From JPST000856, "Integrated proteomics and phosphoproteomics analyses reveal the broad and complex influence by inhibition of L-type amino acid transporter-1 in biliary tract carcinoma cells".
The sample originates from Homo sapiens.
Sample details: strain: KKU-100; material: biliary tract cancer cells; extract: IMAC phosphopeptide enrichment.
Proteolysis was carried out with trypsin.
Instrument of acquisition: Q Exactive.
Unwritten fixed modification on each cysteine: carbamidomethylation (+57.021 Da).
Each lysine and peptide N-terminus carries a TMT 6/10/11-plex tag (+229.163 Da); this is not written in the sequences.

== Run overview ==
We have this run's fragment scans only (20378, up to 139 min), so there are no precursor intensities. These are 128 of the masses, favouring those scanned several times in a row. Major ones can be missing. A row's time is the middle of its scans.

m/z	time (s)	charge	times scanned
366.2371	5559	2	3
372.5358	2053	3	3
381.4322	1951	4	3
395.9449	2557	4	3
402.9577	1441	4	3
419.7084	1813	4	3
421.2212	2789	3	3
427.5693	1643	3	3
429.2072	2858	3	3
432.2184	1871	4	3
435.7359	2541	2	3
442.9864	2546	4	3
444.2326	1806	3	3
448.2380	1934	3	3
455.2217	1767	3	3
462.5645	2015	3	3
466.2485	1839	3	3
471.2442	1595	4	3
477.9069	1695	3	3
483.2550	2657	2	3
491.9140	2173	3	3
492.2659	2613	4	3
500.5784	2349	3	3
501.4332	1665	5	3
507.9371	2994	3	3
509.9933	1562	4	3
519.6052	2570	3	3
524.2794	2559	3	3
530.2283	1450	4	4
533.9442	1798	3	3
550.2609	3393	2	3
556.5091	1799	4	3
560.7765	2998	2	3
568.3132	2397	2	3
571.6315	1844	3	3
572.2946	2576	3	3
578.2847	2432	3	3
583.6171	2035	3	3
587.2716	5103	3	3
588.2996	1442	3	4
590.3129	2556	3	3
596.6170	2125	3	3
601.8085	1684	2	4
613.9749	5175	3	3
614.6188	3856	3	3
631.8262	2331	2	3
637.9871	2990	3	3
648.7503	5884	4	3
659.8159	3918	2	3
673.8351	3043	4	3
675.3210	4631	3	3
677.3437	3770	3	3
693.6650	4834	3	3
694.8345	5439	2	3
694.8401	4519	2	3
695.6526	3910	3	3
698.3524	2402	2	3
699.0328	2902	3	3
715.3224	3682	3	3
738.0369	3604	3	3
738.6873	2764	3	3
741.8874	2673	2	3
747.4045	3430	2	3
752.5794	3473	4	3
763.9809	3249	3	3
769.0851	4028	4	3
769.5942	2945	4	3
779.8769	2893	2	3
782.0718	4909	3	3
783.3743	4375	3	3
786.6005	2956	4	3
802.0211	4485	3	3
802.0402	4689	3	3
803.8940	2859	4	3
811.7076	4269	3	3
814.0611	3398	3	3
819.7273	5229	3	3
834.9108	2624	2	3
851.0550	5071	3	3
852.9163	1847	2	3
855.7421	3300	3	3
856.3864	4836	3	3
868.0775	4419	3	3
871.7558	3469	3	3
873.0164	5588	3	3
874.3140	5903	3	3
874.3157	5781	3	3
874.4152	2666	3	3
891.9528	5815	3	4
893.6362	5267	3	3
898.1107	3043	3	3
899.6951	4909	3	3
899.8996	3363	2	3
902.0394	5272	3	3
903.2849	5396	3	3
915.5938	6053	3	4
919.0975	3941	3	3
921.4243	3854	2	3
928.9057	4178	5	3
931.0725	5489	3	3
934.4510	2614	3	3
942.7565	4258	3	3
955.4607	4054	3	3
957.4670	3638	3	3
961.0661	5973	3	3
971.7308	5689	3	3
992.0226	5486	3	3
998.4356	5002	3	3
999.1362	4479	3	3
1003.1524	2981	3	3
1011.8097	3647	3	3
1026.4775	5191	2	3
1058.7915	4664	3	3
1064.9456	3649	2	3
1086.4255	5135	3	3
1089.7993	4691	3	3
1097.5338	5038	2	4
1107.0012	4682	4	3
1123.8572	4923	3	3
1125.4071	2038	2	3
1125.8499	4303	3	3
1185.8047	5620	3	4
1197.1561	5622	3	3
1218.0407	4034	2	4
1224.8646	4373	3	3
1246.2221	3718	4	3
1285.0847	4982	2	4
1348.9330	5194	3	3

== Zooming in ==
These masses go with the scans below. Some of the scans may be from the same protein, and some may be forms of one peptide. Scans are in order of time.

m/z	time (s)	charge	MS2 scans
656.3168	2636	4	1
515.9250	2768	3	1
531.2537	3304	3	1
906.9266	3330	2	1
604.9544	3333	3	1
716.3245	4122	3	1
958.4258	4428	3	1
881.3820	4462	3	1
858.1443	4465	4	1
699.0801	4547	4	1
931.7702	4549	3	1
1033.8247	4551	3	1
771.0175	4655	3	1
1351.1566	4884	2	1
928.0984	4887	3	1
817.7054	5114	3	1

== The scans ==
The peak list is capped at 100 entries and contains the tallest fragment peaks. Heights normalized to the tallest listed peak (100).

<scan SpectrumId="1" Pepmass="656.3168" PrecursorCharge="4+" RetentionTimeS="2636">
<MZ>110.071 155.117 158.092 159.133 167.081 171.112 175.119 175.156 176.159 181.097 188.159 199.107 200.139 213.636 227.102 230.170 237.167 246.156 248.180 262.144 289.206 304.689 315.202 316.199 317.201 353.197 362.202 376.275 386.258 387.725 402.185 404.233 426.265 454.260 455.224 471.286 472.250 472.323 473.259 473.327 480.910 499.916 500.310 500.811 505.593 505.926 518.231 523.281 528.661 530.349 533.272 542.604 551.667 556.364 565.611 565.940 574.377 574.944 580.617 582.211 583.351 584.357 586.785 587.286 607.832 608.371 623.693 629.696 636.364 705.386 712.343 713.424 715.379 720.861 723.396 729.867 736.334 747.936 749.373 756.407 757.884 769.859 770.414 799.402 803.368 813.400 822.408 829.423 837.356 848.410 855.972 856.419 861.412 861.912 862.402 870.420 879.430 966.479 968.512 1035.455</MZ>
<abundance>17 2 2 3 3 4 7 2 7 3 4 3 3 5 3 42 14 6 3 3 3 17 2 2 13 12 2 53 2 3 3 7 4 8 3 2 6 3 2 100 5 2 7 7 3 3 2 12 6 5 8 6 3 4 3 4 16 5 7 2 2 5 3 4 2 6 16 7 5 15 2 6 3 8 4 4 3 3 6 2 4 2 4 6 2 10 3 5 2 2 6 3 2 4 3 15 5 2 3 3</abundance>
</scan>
Ion assignments:
376.275,y1 +K
473.327,y2 +P
237.167,y2++
317.201,b1 +S
454.260,b2 +H
556.364,y3-H3PO4
523.281,b3-H3PO4
262.144,b3-H3PO4++
636.364,b4-H3PO4
723.396,b5-H3PO4
803.368,b5-H2O
362.202,b5-H3PO4++
402.185,b5-H2O++
607.832,b9-H3PO4++
712.343,b10-H2O++
729.867,b11-H3PO4++
822.408,b13-H3PO4++
879.430,b14-H3PO4++
289.206,a1
426.265,a2
736.334,int. PTHRED
110.071,imm H
230.170,whole tag
Best hit: SHS(+79.97)LSPTHREDGQNIT(+79.97)PK [medium]; SHSLS(+79.97)PTHREDGQNIT(+79.97)PK [very low]; SHS(+79.97)LSPT(+79.97)HREDGQNITPK [very low]
The peaks do not settle the modification site.
Source protein: Centrosomal protein of 112 kDa (CEP112, Q8N8E3)

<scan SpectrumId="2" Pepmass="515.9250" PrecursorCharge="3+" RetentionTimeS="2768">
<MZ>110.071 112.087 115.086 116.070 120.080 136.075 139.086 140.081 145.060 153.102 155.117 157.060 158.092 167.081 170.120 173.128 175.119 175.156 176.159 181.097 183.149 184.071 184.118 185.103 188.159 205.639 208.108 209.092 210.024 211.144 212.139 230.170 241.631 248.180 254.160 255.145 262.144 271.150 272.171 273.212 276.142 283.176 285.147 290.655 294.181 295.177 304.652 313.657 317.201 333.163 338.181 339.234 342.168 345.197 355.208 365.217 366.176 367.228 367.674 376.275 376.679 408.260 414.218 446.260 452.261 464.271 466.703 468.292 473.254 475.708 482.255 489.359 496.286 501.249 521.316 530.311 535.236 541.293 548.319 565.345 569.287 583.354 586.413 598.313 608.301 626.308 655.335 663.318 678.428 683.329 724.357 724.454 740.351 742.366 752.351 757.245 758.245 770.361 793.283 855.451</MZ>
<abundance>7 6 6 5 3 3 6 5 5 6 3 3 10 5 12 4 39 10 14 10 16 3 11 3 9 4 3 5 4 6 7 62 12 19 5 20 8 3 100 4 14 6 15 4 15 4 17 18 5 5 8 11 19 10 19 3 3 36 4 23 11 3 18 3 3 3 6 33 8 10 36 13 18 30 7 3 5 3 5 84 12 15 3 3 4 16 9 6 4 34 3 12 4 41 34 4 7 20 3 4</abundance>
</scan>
Ion assignments:
175.119,y1 +R
272.171,y2 +P
663.318,y5 +PLT(+79.97)
367.228,b1 +H
184.118,b1++
482.255,b2 +D
241.631,b2++
569.287,b3 +S
285.147,b3++
626.308,b4 +G
313.657,b4++
683.329,b5 +G
342.168,b5++
770.361,b6 +S
158.092,y1-NH3
254.160,y2-H2O
255.145,y2-NH3
355.208,y3-H3PO4
468.292,y4-H3PO4
565.345,y5-H3PO4
283.176,y5-H3PO4++
678.428,y6-H3PO4
276.142,b3-H2O++
608.301,b4-H2O
304.652,b4-H2O++
333.163,b5-H2O++
752.351,b6-H2O
376.679,b6-H2O++
339.234,a1
541.293,a3
598.313,a4
655.335,a5
742.366,a6
145.060,int. SG
183.149,int. LP-CO
211.144,int. LP
110.071,imm H
112.087,imm R-NH3
230.170,whole tag
Best hit: HDSGGSLPLT(+79.97)PR [high]
Source protein: Protein HEXIM2 (HEXIM2, Q96MH2)

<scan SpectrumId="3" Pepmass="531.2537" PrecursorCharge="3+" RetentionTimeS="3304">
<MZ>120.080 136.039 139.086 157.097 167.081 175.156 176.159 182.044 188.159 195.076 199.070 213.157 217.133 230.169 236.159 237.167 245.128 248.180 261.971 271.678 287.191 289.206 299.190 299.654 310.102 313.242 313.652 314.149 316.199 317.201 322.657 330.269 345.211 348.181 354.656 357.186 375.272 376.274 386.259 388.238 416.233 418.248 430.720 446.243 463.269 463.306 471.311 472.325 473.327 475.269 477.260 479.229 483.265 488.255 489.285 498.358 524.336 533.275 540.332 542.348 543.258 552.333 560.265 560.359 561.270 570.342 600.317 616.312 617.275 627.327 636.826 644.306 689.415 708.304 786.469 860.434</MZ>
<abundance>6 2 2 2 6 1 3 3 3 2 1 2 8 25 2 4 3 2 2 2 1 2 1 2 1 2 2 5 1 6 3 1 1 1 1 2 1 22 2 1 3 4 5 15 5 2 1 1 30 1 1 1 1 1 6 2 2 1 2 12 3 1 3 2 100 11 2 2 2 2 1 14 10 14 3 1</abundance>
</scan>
Ion assignments:
376.274,y1 +K
473.327,y2 +P
237.167,y2++
317.201,b1 +S
446.243,b2 +E
561.270,b3 +D
708.304,b4 +M(+15.99)
542.348,y3-H3PO4
271.678,y3-H3PO4++
689.415,y4-H3PO4
345.211,y4-H3PO4++
786.469,y5-H3PO4
543.258,b3-H2O
644.306,b4-CH4SO
289.206,a1
418.248,a2
533.275,a3
217.133,int. PF-CO
245.128,int. PF
120.080,imm F
230.169,whole tag
Best hit: SEDM(+15.99)PFS(+79.97)PK [high]
Source protein: TP53-binding protein 1 (TP53BP1, Q12888)

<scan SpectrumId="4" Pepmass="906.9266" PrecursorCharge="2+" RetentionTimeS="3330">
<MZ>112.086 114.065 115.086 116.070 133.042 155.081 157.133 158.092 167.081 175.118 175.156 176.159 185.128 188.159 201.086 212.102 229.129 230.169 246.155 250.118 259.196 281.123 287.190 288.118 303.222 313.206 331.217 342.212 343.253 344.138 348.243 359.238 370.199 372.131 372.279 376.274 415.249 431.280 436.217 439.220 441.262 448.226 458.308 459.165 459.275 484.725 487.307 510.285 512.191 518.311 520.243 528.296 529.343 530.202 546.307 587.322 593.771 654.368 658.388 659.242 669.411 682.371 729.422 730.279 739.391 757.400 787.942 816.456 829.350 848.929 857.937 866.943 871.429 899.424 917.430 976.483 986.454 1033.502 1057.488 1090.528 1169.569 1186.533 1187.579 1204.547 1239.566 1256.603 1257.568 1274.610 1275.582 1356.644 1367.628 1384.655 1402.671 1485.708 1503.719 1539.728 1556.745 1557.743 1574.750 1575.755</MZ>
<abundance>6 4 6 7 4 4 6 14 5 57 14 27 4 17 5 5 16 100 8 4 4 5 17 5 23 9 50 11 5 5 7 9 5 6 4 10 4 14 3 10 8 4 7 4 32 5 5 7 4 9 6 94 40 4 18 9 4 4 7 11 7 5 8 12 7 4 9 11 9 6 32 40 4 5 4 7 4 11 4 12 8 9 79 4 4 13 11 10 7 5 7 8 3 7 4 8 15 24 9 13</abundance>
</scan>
Ion assignments:
175.118,y1 +R
246.155,y2 +A
359.238,y3 +L
458.308,y4 +V
529.343,y5 +A
658.388,y6 +E
729.422,y7 +A
816.456,y8 +S
976.483,y9 +C
1033.502,y10 +G
1090.528,y11 +G
1187.579,y12 +P
331.217,b1 +T
459.275,b2 +Q
158.092,y1-NH3
229.129,y2-NH3
342.212,y3-NH3
1169.569,y12-H2O
1256.603,y13-H3PO4
1384.655,y14-H3PO4
441.262,b2-H2O
528.296,b3-H3PO4
682.371,b5-H3PO4
739.391,b6-H3PO4
899.424,b7-H3PO4
986.454,b8-H3PO4
1057.488,b9-H3PO4
1186.533,b10-H3PO4
1257.568,b11-H3PO4
1356.644,b12-H3PO4
303.222,a1
431.280,a2
857.937,precursor-H3PO4++
155.081,int. PG
157.133,int. LA-CO
185.128,int. LA
201.086,int. AE
212.102,int. PGG
288.118,int. SAE
372.131,int. PGGC
459.165,int. PGGCS
530.202,int. PGGCSA
112.086,imm R-NH3
133.042,imm C(cam)
230.169,whole tag
Best hit: TQS(+79.97)PGGCSAEAVLAR [high]
Source protein: Protein HEXIM2 (HEXIM2, Q96MH2)

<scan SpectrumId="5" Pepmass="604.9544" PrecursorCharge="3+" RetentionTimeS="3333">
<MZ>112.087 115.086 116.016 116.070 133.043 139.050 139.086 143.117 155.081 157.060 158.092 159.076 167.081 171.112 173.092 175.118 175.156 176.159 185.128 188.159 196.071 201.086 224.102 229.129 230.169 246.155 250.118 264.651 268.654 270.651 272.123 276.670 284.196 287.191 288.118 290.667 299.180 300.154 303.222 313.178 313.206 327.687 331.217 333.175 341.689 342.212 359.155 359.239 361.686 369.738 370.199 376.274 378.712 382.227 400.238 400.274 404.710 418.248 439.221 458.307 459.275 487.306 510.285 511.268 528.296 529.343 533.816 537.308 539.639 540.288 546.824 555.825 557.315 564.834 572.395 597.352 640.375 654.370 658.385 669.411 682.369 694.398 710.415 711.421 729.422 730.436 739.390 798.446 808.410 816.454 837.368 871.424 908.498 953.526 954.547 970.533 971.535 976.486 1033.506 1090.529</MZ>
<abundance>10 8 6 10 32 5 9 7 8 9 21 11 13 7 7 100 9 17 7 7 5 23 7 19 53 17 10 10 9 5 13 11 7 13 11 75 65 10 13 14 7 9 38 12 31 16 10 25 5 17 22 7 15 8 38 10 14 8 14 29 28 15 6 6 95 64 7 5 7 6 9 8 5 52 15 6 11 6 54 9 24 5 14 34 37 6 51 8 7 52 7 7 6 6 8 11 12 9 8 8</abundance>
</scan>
The same neutral mass as scan 4, at another charge and at about the same time. Recurring here: scan 4's y4, y5, y6, y7, y8, y9, y10 and y11.
Ion assignments:
175.118,y1 +R
246.155,y2 +A
359.239,y3 +L
458.307,y4 +V
529.343,y5 +A
658.385,y6 +E
729.422,y7 +A
816.454,y8 +S
976.486,y9 +C
1033.506,y10 +G
1090.529,y11 +G
331.217,b1 +T
459.275,b2 +Q
837.368,b6
158.092,y1-NH3
229.129,y2-NH3
342.212,y3-NH3
640.375,y6-H2O
798.446,y8-H2O
528.296,b3-H3PO4
682.369,b5-H3PO4
739.390,b6-H3PO4
303.222,a1
143.117,int. AV-CO
155.081,int. PG
159.076,int. SA
171.112,int. AV
173.092,int. AE-CO
185.128,int. LA
201.086,int. AE
272.123,int. AEA
284.196,int. AVL
288.118,int. SAE
300.154,int. EAV
359.155,int. SAEA
112.087,imm R-NH3
133.043,imm C(cam)
230.169,whole tag
Best hit: TQS(+79.97)PGGCSAEAVLAR [high]
Source protein: Protein HEXIM2 (HEXIM2, Q96MH2)

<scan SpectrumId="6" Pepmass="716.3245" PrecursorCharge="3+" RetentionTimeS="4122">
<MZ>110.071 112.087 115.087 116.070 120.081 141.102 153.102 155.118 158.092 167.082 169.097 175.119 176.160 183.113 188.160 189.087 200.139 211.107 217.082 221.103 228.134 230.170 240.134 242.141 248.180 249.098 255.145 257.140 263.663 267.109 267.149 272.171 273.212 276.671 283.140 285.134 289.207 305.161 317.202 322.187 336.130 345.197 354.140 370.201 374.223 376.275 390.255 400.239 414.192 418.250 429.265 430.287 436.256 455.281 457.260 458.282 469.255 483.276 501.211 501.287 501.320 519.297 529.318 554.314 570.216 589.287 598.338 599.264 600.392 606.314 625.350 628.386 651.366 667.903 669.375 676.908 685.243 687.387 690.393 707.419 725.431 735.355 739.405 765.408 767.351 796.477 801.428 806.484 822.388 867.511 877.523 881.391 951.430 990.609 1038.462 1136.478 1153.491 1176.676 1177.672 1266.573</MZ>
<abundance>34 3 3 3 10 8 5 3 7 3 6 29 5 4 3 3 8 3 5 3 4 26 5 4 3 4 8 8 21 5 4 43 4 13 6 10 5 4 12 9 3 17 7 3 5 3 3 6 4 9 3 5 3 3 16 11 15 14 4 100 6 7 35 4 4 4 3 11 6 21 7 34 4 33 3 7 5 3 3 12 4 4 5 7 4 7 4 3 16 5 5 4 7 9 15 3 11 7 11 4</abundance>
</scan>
Ion assignments:
175.119,y1 +R
322.187,y2 +F
469.255,y3 +F
606.314,y4 +H
735.355,y5 +E
822.388,y6 +S
951.430,y7 +E
1038.462,y8 +S
1153.491,y9 +D
1266.573,y10 +L
317.202,b1 +S
418.250,b2 +T
599.264,b3 +T(+79.97)
767.351,b5 +PA
881.391,b6 +N
158.092,y1-NH3
305.161,y2-NH3
589.287,y4-NH3
400.239,b2-H2O
501.287,b3-H3PO4
598.338,b4-H3PO4
669.375,b5-H3PO4
289.207,a1
390.255,a2
283.140,int. PAN
336.130,int. SEH-H2O
354.140,int. SEH
501.211,int. SEHF
110.071,imm H
112.087,imm R-NH3
120.081,imm F
230.170,whole tag
Best hit: STT(+79.97)PANLDSESEHFFR [high]
Source protein: Serine-protein kinase ATM (ATM, Q13315)

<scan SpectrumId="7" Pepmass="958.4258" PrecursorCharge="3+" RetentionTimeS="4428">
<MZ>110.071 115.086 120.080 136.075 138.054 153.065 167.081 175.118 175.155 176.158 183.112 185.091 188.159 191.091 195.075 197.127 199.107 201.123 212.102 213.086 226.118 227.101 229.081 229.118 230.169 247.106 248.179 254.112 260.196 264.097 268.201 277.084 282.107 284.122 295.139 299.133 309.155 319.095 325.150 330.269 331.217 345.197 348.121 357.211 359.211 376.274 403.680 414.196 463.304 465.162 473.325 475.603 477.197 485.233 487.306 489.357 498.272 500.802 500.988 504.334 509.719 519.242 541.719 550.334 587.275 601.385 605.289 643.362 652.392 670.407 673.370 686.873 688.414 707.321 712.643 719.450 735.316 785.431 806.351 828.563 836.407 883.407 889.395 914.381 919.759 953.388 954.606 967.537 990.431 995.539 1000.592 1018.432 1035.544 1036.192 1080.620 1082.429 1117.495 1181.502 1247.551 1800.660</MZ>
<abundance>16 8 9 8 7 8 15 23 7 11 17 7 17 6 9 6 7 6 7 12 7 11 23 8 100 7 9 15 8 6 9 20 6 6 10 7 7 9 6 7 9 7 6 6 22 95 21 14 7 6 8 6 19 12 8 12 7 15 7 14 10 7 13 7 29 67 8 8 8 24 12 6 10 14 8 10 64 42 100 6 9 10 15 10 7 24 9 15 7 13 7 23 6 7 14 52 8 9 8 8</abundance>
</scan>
Ion assignments:
376.274,y1 +K
504.334,y2 +Q
601.385,y3 +P
883.407,y5 +DS(+79.97)
359.211,b1 +E
519.242,b2 +C
735.316,b4 +SE
806.351,b5 +A
953.388,b6 +M(+15.99)
1082.429,b7 +E
1181.502,b8 +V
487.306,y2-NH3
670.407,y4-H3PO4
785.431,y5-H3PO4
889.395,b6-CH4SO
1018.432,b7-CH4SO
1117.495,b8-CH4SO
331.217,a1
707.321,a4
348.121,int. EAM(+15.99)
230.169,whole tag
Best hit: ECSEAM(+15.99)EVETSVIS(+79.97)IDS(+79.97)PQK [low]; ECSEAM(+15.99)EVETS(+79.97)VISIDS(+79.97)PQK [very low]; ECSEAM(+15.99)EVET(+79.97)SVISIDS(+79.97)PQK [very low]
The peaks do not settle the modification site.
Source protein: TP53-binding protein 1 (TP53BP1, Q12888)

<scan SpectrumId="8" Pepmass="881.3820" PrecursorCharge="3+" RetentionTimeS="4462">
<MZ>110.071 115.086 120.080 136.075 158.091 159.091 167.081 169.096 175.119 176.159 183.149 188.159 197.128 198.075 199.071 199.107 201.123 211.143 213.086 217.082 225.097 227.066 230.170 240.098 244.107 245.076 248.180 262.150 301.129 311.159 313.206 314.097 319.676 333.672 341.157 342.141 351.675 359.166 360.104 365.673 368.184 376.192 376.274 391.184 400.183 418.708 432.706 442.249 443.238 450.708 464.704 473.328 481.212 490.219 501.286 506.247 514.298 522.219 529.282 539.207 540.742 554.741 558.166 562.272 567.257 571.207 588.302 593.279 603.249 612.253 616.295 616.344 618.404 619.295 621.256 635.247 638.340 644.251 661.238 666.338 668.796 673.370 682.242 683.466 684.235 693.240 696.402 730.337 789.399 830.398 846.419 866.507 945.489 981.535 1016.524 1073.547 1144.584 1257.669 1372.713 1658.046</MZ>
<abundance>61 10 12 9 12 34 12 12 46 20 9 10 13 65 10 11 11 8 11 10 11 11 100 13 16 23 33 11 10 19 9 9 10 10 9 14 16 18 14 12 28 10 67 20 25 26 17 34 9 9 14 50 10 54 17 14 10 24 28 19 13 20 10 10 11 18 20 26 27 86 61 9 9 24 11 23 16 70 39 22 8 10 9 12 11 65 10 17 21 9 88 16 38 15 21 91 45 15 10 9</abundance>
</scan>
Ion assignments:
175.119,y1 +R
262.150,y2 +S
376.192,y3 +N
562.272,y4 +W
619.295,y5 +G
789.399,y7 +GL
846.419,y8 +G
945.489,y9 +V
1016.524,y10 +A
1073.547,y11 +G
1144.584,y12 +A
1257.669,y13 +L
506.247,b2 +M(+15.99)E
593.279,b3 +S
730.337,b4 +H
365.673,b4++
571.207,b7++ +S(+79.97)ED
693.240,b9++ +ED
158.091,y1-NH3
359.166,y3-NH3
442.249,b2-CH4SO
529.282,b3-CH4SO
666.338,b4-CH4SO
400.183,b5-H3PO4++
464.704,b6-H3PO4++
522.219,b7-H3PO4++
644.251,b9-H3PO4++
684.235,b9-H2O++
360.104,int. DED
110.071,imm H
159.091,imm W
230.170,whole tag
Best hit: M(+15.99)ESHS(+79.97)EDEDLAGAVGGLGWNSR [high]
Source protein: Protein HEXIM2 (HEXIM2, Q96MH2)

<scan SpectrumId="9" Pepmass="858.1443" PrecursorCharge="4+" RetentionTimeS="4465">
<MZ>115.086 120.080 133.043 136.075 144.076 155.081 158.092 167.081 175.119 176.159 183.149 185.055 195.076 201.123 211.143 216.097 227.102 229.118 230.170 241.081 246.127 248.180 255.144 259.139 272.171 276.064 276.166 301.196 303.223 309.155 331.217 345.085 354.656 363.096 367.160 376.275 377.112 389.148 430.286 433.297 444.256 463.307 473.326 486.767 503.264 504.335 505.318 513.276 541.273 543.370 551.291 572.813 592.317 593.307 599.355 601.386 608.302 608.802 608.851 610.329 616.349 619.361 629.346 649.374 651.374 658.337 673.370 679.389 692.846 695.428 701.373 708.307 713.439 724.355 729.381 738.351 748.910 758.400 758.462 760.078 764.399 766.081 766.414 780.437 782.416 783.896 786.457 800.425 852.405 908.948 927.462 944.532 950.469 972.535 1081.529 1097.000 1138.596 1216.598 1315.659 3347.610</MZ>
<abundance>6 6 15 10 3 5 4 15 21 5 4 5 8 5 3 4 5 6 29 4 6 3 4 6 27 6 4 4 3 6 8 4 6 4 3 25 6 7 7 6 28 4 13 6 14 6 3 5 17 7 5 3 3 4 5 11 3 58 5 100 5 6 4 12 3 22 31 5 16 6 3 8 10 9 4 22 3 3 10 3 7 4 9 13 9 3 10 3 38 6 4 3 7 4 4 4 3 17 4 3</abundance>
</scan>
Ion assignments:
175.119,y1 +R
276.166,y2 +T
444.256,y4 +PA
708.307,y6 +PS(+79.97)
354.656,y6++
701.373,b4
972.535,b7 +TVA
486.767,b7++
551.291,b8++ +E
1216.598,b9 +D
608.802,b9++
1315.659,b10 +V
658.337,b10++
738.351,b11++ +C
852.405,b13++ +ID
908.948,b14++ +L
1097.000,b17++ +TCD
158.092,y1-NH3
259.139,y2-NH3
513.276,y5-H3PO4
610.329,y6-H3PO4
780.437,y8-H3PO4
950.469,b15-H2O++
944.532,a7
201.123,int. TV
216.097,int. SQ
229.118,int. ID
276.064,int. CD
345.085,int. CDS-H2O
363.096,int. CDS
377.112,int. TCD
389.148,int. CID
133.043,imm C(cam)
230.170,whole tag
Best hit: GREETVAEDVCIDLTCDSGSQAVPS(+79.97)PATR [high]
Source protein: TP53-binding protein 1 (TP53BP1, Q12888)

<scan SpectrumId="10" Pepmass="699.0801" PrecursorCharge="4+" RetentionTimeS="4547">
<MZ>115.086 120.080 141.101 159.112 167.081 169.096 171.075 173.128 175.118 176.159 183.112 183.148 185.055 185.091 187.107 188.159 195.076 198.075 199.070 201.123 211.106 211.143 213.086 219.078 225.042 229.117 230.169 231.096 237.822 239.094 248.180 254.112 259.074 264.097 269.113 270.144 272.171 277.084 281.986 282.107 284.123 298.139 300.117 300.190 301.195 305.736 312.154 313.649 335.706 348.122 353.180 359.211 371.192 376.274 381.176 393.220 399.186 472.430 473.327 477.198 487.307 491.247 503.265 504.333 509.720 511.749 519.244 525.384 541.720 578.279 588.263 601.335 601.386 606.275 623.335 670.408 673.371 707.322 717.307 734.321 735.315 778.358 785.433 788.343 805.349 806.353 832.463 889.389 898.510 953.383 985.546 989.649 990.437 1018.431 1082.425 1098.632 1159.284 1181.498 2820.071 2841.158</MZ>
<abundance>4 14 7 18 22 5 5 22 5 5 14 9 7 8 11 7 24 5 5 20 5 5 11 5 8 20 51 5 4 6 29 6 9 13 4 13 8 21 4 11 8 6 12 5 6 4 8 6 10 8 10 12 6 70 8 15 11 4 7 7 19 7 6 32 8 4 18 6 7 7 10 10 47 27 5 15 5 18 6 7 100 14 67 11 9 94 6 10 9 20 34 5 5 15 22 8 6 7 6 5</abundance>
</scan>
Ion assignments:
376.274,y1 +K
504.333,y2 +Q
601.386,y3 +P
301.195,y3++
359.211,b1 +E
519.244,b2 +C
606.275,b3 +S
735.315,b4 +E
806.353,b5 +A
953.383,b6 +M(+15.99)
1082.425,b7 +E
1181.498,b8 +V
487.307,y2-NH3
670.408,y4-H3PO4
335.706,y4-H3PO4++
785.433,y5-H3PO4
393.220,y5-H3PO4++
898.510,y6-H3PO4
985.546,y7-H3PO4
1098.632,y8-H3PO4
588.263,b3-H2O
717.307,b4-H2O
788.343,b5-H2O
889.389,b6-CH4SO
1018.431,b7-CH4SO
491.247,a2
578.279,a3
707.322,a4
778.358,a5
159.112,int. SV-CO
169.096,int. SV-H2O
173.128,int. IS-CO
183.112,int. IS-H2O
187.107,int. SV
201.123,int. IS
211.106,int. EV-H2O
213.086,int. ET-H2O
219.078,int. AM(+15.99)
229.117,int. EV
231.096,int. ET
259.074,int. M(+15.99)E-H2O
277.084,int. M(+15.99)E
300.190,int. SVI
348.122,int. EAM(+15.99)
230.169,whole tag
Best hit: ECSEAM(+15.99)EVETSVISIDS(+79.97)PQK [high]
Source protein: TP53-binding protein 1 (TP53BP1, Q12888)

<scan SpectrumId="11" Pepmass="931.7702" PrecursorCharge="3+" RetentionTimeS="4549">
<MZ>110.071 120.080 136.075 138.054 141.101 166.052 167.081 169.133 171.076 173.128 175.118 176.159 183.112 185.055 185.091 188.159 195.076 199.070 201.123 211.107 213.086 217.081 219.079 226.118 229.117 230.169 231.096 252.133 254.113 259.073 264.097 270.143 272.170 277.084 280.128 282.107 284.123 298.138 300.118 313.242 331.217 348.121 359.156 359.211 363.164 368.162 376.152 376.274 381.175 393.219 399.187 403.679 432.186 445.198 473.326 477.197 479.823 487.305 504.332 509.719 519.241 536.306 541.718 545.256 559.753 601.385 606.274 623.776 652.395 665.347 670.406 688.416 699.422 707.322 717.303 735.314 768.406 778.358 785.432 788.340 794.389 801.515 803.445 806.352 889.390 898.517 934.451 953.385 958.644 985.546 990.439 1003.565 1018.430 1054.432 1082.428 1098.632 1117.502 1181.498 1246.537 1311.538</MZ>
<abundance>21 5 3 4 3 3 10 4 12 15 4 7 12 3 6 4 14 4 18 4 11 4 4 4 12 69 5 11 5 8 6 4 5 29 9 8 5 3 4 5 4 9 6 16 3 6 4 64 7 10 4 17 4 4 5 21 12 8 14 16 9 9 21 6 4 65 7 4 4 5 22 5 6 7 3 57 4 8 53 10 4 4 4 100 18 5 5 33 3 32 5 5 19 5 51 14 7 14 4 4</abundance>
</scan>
Same neutral mass as scan 10, in a different charge state and at about the same time. Shared peaks include that scan's b4, b5, b6, b7, b8, y1, y2 and y3.
Ion assignments:
376.274,y1 +K
504.332,y2 +Q
601.385,y3 +P
359.211,b1 +E
519.241,b2 +C
606.274,b3 +S
735.314,b4 +E
806.352,b5 +A
953.385,b6 +M(+15.99)
1082.428,b7 +E
1181.498,b8 +V
487.305,y2-NH3
670.406,y4-H3PO4
785.432,y5-H3PO4
393.219,y5-H3PO4++
898.517,y6-H3PO4
985.546,y7-H3PO4
1098.632,y8-H3PO4
717.303,b4-H2O
788.340,b5-H2O
889.390,b6-CH4SO
1018.430,b7-CH4SO
1117.502,b8-CH4SO
1246.537,b9-CH4SO
331.217,a1
707.322,a4
778.358,a5
1054.432,a7
173.128,int. IS-CO
183.112,int. IS-H2O
199.070,int. SE-H2O
201.123,int. IS
211.107,int. EV-H2O
213.086,int. ET-H2O
217.081,int. SE
219.079,int. AM(+15.99)
226.118,int. PQ
229.117,int. EV
231.096,int. ET
259.073,int. M(+15.99)E-H2O
277.084,int. M(+15.99)E
348.121,int. EAM(+15.99)
376.152,int. M(+15.99)EV
230.169,whole tag
Best hit: ECSEAM(+15.99)EVETSVISIDS(+79.97)PQK [fairly high]; ECSEAM(+15.99)EVETSVIS(+79.97)IDSPQK [very low]
The peaks do not settle the modification site.
Source protein: TP53-binding protein 1 (TP53BP1, Q12888)

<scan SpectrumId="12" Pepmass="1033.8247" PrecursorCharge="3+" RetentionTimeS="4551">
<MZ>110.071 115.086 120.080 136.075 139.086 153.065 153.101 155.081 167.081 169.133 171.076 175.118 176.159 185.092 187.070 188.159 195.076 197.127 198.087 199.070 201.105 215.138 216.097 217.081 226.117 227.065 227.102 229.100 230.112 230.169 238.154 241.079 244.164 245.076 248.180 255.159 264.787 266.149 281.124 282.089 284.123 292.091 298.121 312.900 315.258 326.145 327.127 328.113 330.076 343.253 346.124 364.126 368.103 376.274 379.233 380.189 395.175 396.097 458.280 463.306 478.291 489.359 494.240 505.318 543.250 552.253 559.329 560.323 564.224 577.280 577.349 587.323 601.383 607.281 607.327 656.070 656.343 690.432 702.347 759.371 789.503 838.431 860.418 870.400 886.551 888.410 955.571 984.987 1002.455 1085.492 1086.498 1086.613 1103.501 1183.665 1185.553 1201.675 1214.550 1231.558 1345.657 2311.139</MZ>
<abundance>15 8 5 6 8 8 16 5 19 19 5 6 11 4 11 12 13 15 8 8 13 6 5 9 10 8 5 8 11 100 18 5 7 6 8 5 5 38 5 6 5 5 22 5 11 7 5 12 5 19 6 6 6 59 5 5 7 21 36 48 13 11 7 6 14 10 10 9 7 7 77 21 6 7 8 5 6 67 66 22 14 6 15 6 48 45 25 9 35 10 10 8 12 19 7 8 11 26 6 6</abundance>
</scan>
Ion assignments:
376.274,y1 +K
463.306,y2 +S
577.349,y3 +N
690.432,y4 +L
789.503,y5 +V
886.551,y6 +P
343.253,b1 +I
458.280,b2 +D
587.323,b3 +E
702.347,b4 +D
759.371,b5 +G
888.410,b6 +E
1002.455,b7 +N
1103.501,b8 +T
1231.558,b9 +Q
560.323,y3-NH3
955.571,y7-H3PO4
478.291,y7-H3PO4++
1086.613,y8-H3PO4
1183.665,y9-H3PO4
870.400,b6-H2O
1085.492,b8-H2O
315.258,a1
559.329,a3
860.418,a6
169.133,int. PV-CO
187.070,int. GE
197.127,int. PV
198.087,int. NT-H2O
199.070,int. DT-H2O
201.105,int. PM-CO
216.097,int. NT
217.081,int. DT
227.065,int. DE-H2O
227.102,int. EP
229.100,int. PM
230.112,int. TQ
245.076,int. DE
328.113,int. EDT-H2O
346.124,int. EDT
364.126,int. S(+79.97)PV
396.097,int. PMS(+79.97)
230.169,whole tag
1086.498,b8-H2O isotope
Best hit: IDEDGENTQIEDTEPMS(+79.97)PVLNSK [high]
Source protein: TP53-binding protein 1 (TP53BP1, Q12888)

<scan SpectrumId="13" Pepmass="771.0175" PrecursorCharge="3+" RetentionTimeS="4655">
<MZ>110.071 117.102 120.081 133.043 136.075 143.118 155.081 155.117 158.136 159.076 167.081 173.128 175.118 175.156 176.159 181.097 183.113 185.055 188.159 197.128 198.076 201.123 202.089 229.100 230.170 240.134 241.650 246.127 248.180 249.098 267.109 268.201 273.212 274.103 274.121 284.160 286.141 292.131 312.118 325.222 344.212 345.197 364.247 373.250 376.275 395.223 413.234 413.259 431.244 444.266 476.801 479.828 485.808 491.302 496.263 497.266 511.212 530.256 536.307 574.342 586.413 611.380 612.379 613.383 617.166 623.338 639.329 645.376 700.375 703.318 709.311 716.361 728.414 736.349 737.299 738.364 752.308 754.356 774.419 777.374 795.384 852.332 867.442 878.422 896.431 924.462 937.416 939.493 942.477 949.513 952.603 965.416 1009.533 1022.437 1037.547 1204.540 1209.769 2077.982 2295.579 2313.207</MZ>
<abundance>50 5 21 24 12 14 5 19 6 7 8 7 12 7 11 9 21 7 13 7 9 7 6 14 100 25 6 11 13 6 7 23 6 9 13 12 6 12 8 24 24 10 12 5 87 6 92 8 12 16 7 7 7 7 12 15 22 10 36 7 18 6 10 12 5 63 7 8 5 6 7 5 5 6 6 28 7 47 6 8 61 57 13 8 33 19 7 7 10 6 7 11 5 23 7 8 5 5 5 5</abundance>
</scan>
Ion assignments:
376.275,y1 +K
536.307,y2 +C
623.338,y3 +S
738.364,y4 +D
795.384,y5 +G
896.431,y6 +T
344.212,b1 +N
511.212,b2 +S(+79.97)
737.299,b4 +PE
852.332,b5 +D
965.416,b6 +L
1022.437,b7 +G
777.374,y5-H2O
878.422,y6-H2O
413.234,b2-H3PO4
639.329,b4-H3PO4
754.356,b5-H3PO4
867.442,b6-H3PO4
924.462,b7-H3PO4
1037.547,b8-H3PO4
1204.540,b9-H3PO4
709.311,a4
937.416,a6
159.076,int. TG
274.103,int. TGD
286.141,int. DLG
133.043,imm C(cam)
230.170,whole tag
Best hit: NS(+79.97)PEDLGLS(+79.97)LTGDSCK [high]
Source protein: TP53-binding protein 1 (TP53BP1, Q12888)

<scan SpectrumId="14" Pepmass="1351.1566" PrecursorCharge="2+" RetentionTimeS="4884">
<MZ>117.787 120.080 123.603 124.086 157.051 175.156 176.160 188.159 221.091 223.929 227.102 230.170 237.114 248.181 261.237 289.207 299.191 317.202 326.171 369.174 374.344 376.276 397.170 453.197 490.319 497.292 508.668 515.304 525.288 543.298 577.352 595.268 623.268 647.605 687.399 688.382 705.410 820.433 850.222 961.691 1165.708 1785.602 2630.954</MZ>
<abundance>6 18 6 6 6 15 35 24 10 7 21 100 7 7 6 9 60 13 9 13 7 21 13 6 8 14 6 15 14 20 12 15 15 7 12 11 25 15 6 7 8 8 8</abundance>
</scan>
Ion assignments:
376.276,y1 +K
490.319,y2 +N
577.352,y3 +S
705.410,y4 +Q
820.433,y5 +D
397.170,b1 +S(+79.97)
623.268,b3 +PE
687.399,y4-H2O
688.382,y4-NH3
525.288,b3-H3PO4
369.174,a1
595.268,a3
326.171,int. PEV
453.197,int. PEPE
120.080,imm F
230.170,whole tag
Best hit: S(+79.97)PEPEVLSTQEDLFDQSNK [fairly high]
Source protein: TP53-binding protein 1 (TP53BP1, Q12888)

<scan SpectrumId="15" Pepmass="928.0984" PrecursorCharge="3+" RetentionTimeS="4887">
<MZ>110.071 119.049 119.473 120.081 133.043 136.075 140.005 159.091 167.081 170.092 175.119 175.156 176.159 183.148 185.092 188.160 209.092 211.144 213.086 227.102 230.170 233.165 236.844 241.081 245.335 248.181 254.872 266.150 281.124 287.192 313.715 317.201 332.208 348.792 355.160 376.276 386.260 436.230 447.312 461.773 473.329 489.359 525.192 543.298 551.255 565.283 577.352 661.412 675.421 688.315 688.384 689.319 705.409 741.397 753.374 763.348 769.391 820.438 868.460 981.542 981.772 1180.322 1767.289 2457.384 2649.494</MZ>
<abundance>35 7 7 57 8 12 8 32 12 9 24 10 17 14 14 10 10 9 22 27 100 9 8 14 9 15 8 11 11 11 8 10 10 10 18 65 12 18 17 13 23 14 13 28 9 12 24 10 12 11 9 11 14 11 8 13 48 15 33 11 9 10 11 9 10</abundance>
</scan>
Ion assignments:
376.276,y1 +K
577.352,y3 +SN
705.409,y4 +Q
820.438,y5 +D
317.201,b1 +S
543.298,b3 +PE
769.391,b5 +PE
868.460,b6 +V
981.542,b7 +L
688.384,y4-NH3
386.260,a2
741.397,a5
120.081,imm F
230.170,whole tag
Best hit: SPEPEVLS(+79.97)T(+79.97)QEDLFDQSNK selected as M+1 [fairly high]
Source protein: TP53-binding protein 1 (TP53BP1, Q12888)

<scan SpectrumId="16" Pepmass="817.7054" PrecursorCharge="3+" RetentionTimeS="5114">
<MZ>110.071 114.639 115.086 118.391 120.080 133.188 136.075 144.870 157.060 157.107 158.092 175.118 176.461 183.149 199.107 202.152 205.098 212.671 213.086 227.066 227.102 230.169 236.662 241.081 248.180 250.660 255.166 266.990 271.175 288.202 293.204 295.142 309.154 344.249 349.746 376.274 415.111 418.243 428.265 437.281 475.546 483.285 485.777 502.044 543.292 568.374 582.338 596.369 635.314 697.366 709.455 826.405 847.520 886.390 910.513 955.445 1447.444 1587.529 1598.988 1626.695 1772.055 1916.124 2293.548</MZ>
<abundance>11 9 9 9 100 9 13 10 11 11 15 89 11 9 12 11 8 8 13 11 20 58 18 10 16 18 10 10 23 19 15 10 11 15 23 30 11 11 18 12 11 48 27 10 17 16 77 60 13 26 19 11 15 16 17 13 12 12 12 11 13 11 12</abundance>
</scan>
Ion assignments:
175.118,y1 +R
288.202,y2 +L
582.338,y4 +FF
697.366,y5 +D
826.405,y6 +E
955.445,y7 +E
250.660,b2++ +RN
428.265,b5++ +LLE
485.777,b6++ +D
543.292,b7++ +D
157.107,y1-H2O
158.092,y1-NH3
271.175,y2-NH3
418.243,y3-NH3
483.285,b2-NH3
596.369,b3-NH3
709.455,b4-NH3
635.314,b9-H3PO4++
886.390,b13-H3PO4++
295.142,int. FF
120.080,imm F
230.169,whole tag
Best hit: RNLLEDDS(+79.97)DEEEDFFLR [high]
Source protein: Vesicle-associated membrane protein 4 (VAMP4, O75379)

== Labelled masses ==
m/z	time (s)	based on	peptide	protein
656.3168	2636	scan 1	SHS(+79.97)LSPTHREDGQNIT(+79.97)PK (site uncertain)	CEP112
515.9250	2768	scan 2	HDSGGSLPLT(+79.97)PR	HEXIM2
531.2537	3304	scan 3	SEDM(+15.99)PFS(+79.97)PK	TP53BP1
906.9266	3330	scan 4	TQS(+79.97)PGGCSAEAVLAR	HEXIM2
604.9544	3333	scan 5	TQS(+79.97)PGGCSAEAVLAR	HEXIM2
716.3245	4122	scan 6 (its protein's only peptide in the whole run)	STT(+79.97)PANLDSESEHFFR	ATM (rests on one peptide)
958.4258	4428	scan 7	ECSEAM(+15.99)EVETSVIS(+79.97)IDS(+79.97)PQK (site uncertain)	TP53BP1
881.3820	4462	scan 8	M(+15.99)ESHS(+79.97)EDEDLAGAVGGLGWNSR	HEXIM2
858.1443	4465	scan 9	GREETVAEDVCIDLTCDSGSQAVPS(+79.97)PATR	TP53BP1
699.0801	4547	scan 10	ECSEAM(+15.99)EVETSVISIDS(+79.97)PQK	TP53BP1
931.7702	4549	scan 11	ECSEAM(+15.99)EVETSVISIDS(+79.97)PQK (site uncertain)	TP53BP1
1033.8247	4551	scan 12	IDEDGENTQIEDTEPMS(+79.97)PVLNSK	TP53BP1
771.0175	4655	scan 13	NS(+79.97)PEDLGLS(+79.97)LTGDSCK	TP53BP1
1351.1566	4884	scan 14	S(+79.97)PEPEVLSTQEDLFDQSNK	TP53BP1
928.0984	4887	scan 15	SPEPEVLS(+79.97)T(+79.97)QEDLFDQSNK selected as M+1	TP53BP1
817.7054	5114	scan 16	RNLLEDDS(+79.97)DEEEDFFLR	VAMP4

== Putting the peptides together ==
- Scans 2, 4, 5 and 8: 3 peptides of Protein HEXIM2 (HEXIM2, Q96MH2). These scans cover residues 37-70 and 74-88 of its 286 residues.
- Scans 3, 7, 9, 10, 11, 12, 13, 14 and 15: 6 peptides of TP53-binding protein 1 (TP53BP1, Q12888). These scans cover residues 259-267, 294-312, 499-514, 536-558, 606-634 and 711-730 of its 1972 residues.